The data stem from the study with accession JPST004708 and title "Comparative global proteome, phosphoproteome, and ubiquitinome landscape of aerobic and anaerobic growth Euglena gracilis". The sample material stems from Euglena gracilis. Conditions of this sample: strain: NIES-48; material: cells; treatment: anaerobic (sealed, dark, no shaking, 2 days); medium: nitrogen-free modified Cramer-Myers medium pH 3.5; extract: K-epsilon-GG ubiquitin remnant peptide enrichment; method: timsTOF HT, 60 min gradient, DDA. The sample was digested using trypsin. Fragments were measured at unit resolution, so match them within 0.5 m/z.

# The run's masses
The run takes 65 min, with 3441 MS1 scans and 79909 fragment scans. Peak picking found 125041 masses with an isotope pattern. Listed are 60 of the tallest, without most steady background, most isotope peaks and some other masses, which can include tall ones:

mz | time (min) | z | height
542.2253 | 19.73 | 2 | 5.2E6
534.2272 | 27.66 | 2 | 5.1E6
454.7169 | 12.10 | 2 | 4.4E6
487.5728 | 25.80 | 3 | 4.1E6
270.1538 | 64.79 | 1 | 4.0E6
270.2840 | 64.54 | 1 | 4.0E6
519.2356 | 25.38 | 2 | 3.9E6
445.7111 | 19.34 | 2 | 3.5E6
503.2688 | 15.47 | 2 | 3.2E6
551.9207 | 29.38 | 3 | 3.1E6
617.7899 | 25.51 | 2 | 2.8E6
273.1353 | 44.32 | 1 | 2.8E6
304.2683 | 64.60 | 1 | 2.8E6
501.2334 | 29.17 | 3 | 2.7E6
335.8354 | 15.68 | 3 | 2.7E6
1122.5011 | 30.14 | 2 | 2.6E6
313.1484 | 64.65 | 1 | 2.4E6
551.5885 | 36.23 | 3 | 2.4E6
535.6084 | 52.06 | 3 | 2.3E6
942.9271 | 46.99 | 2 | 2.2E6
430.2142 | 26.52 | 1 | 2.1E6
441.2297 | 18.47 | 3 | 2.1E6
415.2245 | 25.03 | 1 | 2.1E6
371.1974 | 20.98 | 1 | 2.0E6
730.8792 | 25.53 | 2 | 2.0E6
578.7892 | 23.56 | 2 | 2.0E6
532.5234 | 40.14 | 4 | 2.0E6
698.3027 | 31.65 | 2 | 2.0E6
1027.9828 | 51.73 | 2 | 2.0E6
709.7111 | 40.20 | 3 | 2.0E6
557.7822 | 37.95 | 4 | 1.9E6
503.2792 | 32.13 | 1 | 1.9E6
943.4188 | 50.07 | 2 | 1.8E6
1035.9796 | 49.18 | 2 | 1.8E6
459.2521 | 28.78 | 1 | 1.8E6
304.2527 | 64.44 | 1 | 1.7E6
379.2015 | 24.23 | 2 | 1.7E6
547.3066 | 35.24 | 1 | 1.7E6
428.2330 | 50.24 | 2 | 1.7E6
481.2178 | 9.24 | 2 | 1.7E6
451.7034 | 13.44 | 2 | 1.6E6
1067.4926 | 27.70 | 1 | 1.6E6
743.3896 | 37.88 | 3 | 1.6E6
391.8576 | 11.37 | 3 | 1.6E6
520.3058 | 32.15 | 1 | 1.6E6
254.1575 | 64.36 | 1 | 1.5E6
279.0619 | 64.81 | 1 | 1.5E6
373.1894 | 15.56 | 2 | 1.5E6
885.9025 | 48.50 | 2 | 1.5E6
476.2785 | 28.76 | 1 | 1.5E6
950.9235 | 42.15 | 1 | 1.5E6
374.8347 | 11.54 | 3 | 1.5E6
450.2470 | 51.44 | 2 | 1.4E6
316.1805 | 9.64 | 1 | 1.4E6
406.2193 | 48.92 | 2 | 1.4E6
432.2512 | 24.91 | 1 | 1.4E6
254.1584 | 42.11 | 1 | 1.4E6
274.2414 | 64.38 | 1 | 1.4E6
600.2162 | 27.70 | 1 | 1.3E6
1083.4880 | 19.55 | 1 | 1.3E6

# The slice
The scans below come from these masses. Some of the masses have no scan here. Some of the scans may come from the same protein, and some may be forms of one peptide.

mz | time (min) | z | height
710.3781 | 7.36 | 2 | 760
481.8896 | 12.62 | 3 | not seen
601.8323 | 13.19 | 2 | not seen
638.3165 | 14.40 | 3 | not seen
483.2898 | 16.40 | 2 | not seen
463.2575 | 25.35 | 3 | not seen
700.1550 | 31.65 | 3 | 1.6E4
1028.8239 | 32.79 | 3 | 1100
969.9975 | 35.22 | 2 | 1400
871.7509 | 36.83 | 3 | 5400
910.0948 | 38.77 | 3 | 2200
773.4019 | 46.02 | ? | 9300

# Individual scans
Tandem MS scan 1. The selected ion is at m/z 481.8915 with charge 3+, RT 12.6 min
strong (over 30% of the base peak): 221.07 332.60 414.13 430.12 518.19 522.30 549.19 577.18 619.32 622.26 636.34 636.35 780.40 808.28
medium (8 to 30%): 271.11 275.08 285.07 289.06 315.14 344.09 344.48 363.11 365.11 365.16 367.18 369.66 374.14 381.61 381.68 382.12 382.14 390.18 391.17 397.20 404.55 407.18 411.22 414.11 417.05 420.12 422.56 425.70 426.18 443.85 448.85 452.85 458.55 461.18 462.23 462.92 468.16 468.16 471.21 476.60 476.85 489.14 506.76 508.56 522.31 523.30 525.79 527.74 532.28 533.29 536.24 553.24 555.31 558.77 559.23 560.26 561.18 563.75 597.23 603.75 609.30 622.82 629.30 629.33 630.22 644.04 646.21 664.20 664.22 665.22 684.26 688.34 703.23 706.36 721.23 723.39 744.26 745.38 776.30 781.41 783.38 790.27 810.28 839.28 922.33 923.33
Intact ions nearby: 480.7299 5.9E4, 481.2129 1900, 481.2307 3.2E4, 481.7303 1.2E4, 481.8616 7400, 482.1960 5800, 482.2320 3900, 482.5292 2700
Sequence: M(ox)HEYSGSNLYVK, probability 0.99
Labelled peaks: 522.30: y4, 636.35: y5, 723.39: y6, 780.40: y7, 285.07: b2, 414.13: b3, 577.18: b4, 664.20: b5, 332.60: b5++, 721.23: b6, 808.28: b7, 922.33: b8, 518.19: b9++, 619.32: y5-NH3, 559.23: b4-H2O, 646.21: b5-H2O, 391.17: y3-H2O or y7++, 781.41: y7 M+1

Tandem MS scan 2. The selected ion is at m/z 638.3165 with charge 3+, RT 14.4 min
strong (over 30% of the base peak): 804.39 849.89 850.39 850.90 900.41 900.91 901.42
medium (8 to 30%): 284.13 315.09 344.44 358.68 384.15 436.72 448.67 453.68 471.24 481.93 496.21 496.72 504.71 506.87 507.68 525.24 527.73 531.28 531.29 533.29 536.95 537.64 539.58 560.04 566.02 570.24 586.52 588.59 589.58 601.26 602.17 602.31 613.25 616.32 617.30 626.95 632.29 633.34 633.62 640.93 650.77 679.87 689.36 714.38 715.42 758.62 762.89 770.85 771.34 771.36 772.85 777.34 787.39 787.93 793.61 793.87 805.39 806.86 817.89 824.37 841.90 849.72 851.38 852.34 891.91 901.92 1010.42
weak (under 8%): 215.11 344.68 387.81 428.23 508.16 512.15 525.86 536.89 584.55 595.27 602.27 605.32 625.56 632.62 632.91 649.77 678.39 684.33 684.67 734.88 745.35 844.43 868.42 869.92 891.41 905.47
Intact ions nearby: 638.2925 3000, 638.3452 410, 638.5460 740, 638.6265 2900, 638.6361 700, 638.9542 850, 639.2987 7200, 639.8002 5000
Sequence: ITSAK(gg)VM(ox)M(ox)TDGTPSLSK, probability 0.99
Labelled peaks: 531.28: y5, 632.29: y6, 689.36: y7, 804.39: y8, 905.47: y9, 649.77: y12++, 770.85: y13++, 849.89: y15++, 900.41: y16++, 215.11: b2, 714.38: b6, 504.71: b8++, 891.41: y16-H2O++, 284.13: b3-H2O, 844.43: b7-NH3, 805.39: y8 M+1

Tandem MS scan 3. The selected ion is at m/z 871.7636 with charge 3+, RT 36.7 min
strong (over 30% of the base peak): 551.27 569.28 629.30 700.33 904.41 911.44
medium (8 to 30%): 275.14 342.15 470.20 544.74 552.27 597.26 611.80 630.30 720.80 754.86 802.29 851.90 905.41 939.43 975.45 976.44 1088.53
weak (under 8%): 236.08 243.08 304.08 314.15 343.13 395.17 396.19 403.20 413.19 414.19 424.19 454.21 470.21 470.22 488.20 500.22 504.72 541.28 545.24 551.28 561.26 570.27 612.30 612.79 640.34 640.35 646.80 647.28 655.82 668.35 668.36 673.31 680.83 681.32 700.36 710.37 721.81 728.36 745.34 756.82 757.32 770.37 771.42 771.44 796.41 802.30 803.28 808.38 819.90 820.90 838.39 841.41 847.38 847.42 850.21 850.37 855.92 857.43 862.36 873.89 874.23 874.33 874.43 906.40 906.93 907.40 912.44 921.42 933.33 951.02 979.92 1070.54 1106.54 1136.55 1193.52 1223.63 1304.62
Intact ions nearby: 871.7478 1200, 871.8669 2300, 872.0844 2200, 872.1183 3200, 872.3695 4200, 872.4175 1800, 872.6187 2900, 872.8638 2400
Sequence: GGAGVAGVVDQPLTSSELAGM(ox)APEQQK, probability 0.99
Labelled peaks: 275.14: y2, 403.20: y3, 629.30: y5, 700.33: y6, 847.38: y7, 904.41: y8, 975.45: y9, 1088.53: y10, 544.74: y10++, 1304.62: y12, 851.90: y16++, 1136.55: y22++, 243.08: b4, 342.15: b5, 413.19: b6, 470.20: b7, 569.28: b8, 668.35: b9, 911.44: b11, 611.80: b14++, 819.90: b18++, 1070.54: y10-H2O, 395.17: b6-H2O, 551.27: b8-H2O, 754.86: b17-H2O++ or b17-NH3++, 570.27: b8 M+1, 630.30: y5 M+1, 905.41: y8 M+1, 912.44: b11 M+1, 976.44: y9 M+1

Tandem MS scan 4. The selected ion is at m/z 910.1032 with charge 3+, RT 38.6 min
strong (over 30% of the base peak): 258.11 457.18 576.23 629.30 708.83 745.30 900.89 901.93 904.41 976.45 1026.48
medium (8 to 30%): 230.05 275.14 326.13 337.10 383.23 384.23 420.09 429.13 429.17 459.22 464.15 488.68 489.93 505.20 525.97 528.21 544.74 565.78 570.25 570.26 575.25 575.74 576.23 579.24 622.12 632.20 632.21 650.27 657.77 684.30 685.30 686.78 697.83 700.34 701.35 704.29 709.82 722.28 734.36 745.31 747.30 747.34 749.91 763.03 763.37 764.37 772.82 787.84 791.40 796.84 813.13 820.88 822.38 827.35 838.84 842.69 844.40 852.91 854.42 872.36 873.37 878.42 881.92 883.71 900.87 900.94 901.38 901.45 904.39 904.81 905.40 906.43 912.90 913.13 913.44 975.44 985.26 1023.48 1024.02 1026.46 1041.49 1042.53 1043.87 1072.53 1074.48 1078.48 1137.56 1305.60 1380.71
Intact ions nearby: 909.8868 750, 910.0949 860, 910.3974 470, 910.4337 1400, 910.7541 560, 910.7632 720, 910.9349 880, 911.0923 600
Against scan 3, the neutral mass is about 115.02 Da heavier. Shared peaks include scan 3's y2, y5, y6, y8 and y9. Moved by the same mass: scan 3's b5 to 457.18 (b6 here), b6 to 528.21 (b7 here), b8 to 684.30 (b9 here), b11 to 1026.48 (b12 here).
Sequence: DGGAGVAGVVDQPLTSSELAGM(ox)APEQQK, probability 0.90
Labelled peaks: 275.14: y2, 629.30: y5, 700.34: y6, 904.41: y8, 975.44: y9, 1023.48: y19++, 1072.53: y20++, 230.05: b3, 457.18: b6, 528.21: b7, 684.30: b9, 1026.48: b12, 820.88: b18++, 912.90: b20++, 258.11: y2-NH3, 429.17: a6, 747.30: y14++ or b17-H2O++

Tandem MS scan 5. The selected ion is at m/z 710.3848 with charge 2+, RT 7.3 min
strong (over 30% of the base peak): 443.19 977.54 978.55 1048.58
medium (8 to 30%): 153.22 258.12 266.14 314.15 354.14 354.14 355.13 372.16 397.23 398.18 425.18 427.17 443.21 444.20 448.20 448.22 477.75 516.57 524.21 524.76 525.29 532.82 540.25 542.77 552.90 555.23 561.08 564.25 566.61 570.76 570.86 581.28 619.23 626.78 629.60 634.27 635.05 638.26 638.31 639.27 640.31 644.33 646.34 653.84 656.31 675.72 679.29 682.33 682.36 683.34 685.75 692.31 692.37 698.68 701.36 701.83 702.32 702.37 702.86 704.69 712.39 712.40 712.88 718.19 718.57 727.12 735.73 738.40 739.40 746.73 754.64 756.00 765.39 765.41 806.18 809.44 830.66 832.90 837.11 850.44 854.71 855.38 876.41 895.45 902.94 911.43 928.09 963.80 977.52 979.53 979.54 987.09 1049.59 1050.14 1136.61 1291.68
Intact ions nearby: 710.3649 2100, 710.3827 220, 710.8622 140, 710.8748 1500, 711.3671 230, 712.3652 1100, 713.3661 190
Sequence: K(gg)EAPAAAAAQIHK, probability 0.99
Labelled peaks: 397.23: y3, 525.29: y4, 738.40: y7, 809.44: y8, 977.54: y10, 1048.58: y11, 524.76: y11++, 372.16: b2, 443.19: b3, 540.25: b4, 682.36: b6, 895.45: b9, 1136.61: b11, 266.14: y2-H2O, 354.14: b2-H2O, 425.18: b3-H2O, 701.36: parent-H2O++, 978.55: y10 M+1, 1049.59: y11 M+1

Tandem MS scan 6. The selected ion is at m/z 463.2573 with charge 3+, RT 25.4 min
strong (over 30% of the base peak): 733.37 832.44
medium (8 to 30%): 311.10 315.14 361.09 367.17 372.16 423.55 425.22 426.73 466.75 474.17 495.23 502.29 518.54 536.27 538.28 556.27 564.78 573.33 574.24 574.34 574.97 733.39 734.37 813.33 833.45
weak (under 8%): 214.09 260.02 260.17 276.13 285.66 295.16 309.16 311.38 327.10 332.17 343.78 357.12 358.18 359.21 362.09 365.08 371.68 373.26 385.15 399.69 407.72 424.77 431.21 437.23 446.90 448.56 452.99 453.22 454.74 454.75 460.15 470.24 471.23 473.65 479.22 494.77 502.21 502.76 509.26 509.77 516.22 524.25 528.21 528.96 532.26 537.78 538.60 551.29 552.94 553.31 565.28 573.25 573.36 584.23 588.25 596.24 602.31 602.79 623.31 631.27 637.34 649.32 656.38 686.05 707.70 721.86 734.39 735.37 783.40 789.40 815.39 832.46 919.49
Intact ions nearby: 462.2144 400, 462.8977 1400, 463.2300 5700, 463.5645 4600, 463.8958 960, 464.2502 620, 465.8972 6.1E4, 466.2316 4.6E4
Sequence: ALEK(gg)VC(cam)AELIK, probability 0.90
Labelled peaks: 260.17: y2, 502.29: y4, 573.33: y5, 733.37: y6, 367.17: y6++, 832.44: y7, 556.27: b4, 815.39: b6, 564.78: b9++, 538.28: b4-H2O or y8++

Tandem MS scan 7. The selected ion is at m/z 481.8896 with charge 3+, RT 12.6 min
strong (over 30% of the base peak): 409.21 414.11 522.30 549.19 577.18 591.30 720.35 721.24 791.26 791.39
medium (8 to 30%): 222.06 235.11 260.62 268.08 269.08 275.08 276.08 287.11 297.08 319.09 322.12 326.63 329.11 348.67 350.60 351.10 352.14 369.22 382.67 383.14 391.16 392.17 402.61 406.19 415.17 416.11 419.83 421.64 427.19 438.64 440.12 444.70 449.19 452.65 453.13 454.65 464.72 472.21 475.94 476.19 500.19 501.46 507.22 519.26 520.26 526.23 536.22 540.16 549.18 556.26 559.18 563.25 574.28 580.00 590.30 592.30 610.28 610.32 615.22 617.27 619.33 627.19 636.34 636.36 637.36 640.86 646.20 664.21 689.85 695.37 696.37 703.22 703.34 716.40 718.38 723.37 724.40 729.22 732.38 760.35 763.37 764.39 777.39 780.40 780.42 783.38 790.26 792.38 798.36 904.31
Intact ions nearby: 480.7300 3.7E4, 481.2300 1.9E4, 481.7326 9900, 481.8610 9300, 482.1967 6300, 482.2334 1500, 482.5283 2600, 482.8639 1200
The same precursor as scan 1 and at about the same time. The peaks in common include that scan's b3, b4, b5, y4, y5, y6 and y7.
Sequence: M(ox)HEYSGSNLYVK, probability 0.99
Labelled peaks: 409.21: y3, 522.30: y4, 636.34: y5, 723.37: y6, 780.40: y7, 414.11: b3, 577.18: b4, 664.21: b5, 619.33: y5-NH3, 559.18: b4-H2O, 646.20: b5-H2O, 549.19: a4, 391.16: y3-H2O or y7++, 415.17: b3 M+1, 724.40: y6 M+1

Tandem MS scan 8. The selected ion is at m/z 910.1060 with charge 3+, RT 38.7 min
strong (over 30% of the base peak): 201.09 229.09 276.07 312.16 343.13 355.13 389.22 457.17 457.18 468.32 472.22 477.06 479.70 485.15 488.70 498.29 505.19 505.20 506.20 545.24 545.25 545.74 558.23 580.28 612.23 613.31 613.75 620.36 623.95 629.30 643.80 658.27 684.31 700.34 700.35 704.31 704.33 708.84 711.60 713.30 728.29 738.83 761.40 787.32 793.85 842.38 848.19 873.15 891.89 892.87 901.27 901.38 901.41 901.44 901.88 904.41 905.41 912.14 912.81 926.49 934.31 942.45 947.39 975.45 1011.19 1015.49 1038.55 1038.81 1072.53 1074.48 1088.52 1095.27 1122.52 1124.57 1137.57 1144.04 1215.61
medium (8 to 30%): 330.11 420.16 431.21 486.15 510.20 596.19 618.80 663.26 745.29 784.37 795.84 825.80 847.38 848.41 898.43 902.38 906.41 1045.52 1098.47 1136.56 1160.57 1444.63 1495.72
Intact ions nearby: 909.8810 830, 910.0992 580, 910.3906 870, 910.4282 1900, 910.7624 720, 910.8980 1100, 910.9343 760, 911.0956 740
The same precursor as scan 4 and at about the same time. Recurring here: that scan's b6, b9, y5, y6, y8, y9 and y20++.
Sequence: DGGAGVAGVVDQPLTSSELAGM(ox)APEQQK, probability 0.90
Labelled peaks: 629.30: y5, 700.34: y6, 847.38: y7, 904.41: y8, 975.45: y9, 1088.52: y10, 1072.53: y20++, 1136.56: y22++, 457.18: b6, 684.31: b9, 898.43: b11, 618.80: b14++, 713.30: b16++, 510.20: b7-H2O, 330.11: a5, 905.41: y8 M+1

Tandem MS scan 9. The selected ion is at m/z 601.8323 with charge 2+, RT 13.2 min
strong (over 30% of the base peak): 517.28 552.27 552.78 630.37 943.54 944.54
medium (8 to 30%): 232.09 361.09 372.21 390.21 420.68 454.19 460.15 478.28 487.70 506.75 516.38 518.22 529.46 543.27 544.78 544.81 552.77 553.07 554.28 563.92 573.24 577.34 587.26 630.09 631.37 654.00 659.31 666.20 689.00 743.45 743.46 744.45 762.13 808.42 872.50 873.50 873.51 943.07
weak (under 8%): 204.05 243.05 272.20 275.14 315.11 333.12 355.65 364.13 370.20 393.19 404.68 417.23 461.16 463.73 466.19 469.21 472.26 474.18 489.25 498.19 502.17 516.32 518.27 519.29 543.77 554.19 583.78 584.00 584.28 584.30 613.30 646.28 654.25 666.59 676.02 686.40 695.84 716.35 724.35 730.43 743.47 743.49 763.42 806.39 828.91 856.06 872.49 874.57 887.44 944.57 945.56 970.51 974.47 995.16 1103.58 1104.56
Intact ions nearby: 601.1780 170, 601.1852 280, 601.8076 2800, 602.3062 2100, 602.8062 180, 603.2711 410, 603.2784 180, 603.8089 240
Sequence: VC(cam)AELIK(gg)GAK, probability 0.95
Labelled peaks: 275.14: y3, 517.28: y4, 630.37: y5, 743.45: y6, 372.21: y6++, 872.50: y7, 943.54: y8, 472.26: y8++, 1103.58: y9, 552.27: y9++, 460.15: b4, 573.24: b5, 686.40: b6, 613.30: y5-NH3, 232.09: a2, 518.22: y4 M+1, 631.37: y5 M+1, 873.50: y7 M+1, 944.54: y8 M+1

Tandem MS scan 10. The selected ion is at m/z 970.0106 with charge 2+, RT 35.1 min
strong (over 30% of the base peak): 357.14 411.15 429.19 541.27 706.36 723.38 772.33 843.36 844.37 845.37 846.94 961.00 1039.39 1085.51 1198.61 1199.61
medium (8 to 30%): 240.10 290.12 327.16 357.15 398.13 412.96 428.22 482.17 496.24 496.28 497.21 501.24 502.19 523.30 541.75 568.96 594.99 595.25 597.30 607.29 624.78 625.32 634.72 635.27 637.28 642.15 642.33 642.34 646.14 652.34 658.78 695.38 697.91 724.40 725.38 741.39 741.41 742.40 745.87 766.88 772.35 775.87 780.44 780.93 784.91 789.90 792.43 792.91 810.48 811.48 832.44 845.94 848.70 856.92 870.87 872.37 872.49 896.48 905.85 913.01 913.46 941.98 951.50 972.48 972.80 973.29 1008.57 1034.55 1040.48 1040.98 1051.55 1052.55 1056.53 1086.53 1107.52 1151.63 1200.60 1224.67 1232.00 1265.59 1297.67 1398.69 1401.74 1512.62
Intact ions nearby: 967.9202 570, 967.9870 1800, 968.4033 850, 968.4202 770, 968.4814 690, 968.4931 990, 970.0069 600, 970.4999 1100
Sequence: INEALTVLK(gg)AHEGSLTE, probability 0.99
Labelled peaks: 635.27: y6, 772.33: y7, 843.36: y8, 1085.51: y9, 1198.61: y10, 1297.67: y11, 1398.69: y12, 913.46: y16++, 357.14: b3, 428.22: b4, 541.27: b5, 642.33: b6, 741.39: b7, 411.15: b4-NH3, 523.30: b5-H2O, 625.32: b6-NH3, 723.38: b7-H2O, 961.00: parent-H2O++, 844.37: y8 M+1, 1086.53: y9 M+1, 1199.61: y10 M+1

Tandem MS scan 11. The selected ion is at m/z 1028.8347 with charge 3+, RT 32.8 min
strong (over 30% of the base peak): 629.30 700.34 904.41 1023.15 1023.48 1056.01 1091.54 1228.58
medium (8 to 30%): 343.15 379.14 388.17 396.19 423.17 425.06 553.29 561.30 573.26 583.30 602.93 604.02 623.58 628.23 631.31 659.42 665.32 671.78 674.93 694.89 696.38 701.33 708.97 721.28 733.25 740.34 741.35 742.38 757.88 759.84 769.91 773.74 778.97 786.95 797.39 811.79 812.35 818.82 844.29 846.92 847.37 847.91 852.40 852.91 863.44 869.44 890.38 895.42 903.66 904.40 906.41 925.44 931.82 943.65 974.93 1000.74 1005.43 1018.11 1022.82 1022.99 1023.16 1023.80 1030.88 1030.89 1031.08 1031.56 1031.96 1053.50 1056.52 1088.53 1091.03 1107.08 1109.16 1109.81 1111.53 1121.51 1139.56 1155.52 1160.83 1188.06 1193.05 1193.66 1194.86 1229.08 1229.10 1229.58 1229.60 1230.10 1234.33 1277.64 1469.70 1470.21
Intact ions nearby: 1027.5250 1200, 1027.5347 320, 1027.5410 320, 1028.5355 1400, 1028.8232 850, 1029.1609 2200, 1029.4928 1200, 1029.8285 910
Compared with scan 8, the neutral mass is about 356.19 Da heavier. The peaks in common include that scan's y5, y6, y8 and y10.
Sequence: NK(gg)DGGAGVAGVVDQPLTSSELAGM(ox)APEQQK, probability 0.90
Labelled peaks: 629.30: y5, 700.34: y6, 904.41: y8, 1088.53: y10, 1139.56: b12, 740.34: b15++, 1056.01: b21++, 1091.54: b22++, 1193.05: b24++, 1228.58: b25++, 1469.70: b29++, 1121.51: b12-H2O, 696.38: b7-H2O or y13++, 847.37: y7 or b17++, 701.33: y6 M+1

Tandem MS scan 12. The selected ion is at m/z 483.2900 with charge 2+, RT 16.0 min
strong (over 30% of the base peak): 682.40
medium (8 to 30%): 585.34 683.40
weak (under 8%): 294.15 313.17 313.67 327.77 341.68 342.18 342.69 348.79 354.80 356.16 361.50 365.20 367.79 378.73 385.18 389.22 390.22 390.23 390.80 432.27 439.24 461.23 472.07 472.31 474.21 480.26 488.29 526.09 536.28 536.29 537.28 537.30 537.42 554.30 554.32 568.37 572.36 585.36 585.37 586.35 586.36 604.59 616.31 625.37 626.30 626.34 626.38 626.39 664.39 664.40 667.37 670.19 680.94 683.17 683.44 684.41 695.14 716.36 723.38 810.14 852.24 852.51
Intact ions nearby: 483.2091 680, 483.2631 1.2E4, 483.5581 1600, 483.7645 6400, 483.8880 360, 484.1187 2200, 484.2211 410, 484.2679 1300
Sequence: (ac)-AGIPPVK(gg)K, probability 0.85; else (ac)-AGIPPVKK(gg), probability 0.10
Localization is not certain.
Labelled peaks, taking the likeliest candidate: 389.22: y2, 488.29: y3, 585.34: y4, 682.40: y5, 341.68: y5++, 664.39: y5-H2O, 390.22: y2 M+1

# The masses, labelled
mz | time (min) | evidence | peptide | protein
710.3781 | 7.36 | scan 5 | K(gg)EAPAAAAAQIHK | 40S small subunit ribosomal protein uS10 (A0A7L5NSX9)
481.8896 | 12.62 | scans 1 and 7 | M(ox)HEYSGSNLYVK | PABP1D
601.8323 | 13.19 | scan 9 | VC(cam)AELIK(gg)GAK | 40S small subunit ribosomal protein uS10 (A0A7L5NSX9)
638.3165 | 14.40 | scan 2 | ITSAK(gg)VM(ox)M(ox)TDGTPSLSK | PABP1D
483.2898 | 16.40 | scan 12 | (ac)-AGIPPVK(gg)K (site uncertain) | 40S small subunit ribosomal protein uS10 (A0A7L5NSX9)
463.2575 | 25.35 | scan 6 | ALEK(gg)VC(cam)AELIK | 40S small subunit ribosomal protein uS10 (A0A7L5NSX9)
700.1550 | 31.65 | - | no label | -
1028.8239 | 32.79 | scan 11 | NK(gg)DGGAGVAGVVDQPLTSSELAGM(ox)APEQQK | PABP1D
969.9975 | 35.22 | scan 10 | INEALTVLK(gg)AHEGSLTE | PABP1D
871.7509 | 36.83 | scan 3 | GGAGVAGVVDQPLTSSELAGM(ox)APEQQK | PABP1D
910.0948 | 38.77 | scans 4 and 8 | DGGAGVAGVVDQPLTSSELAGM(ox)APEQQK | PABP1D
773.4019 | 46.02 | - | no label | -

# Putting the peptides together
- Scans 1, 2, 3, 4, 7, 8, 10 and 11: 6 peptides of Polyadenylate-binding protein (PABP1D, A0AA51UD16, Euglena gracilis). These scans cover residues 285-296, 317-333, 522-551 and 599-615 of its 615 residues.
- Scans 5, 6, 9 and 12: 4 peptides of 40S small subunit ribosomal protein uS10 (A0A7L5NSX9, Euglena gracilis). These scans cover residues 2-21 and 33-46 of its 121 residues.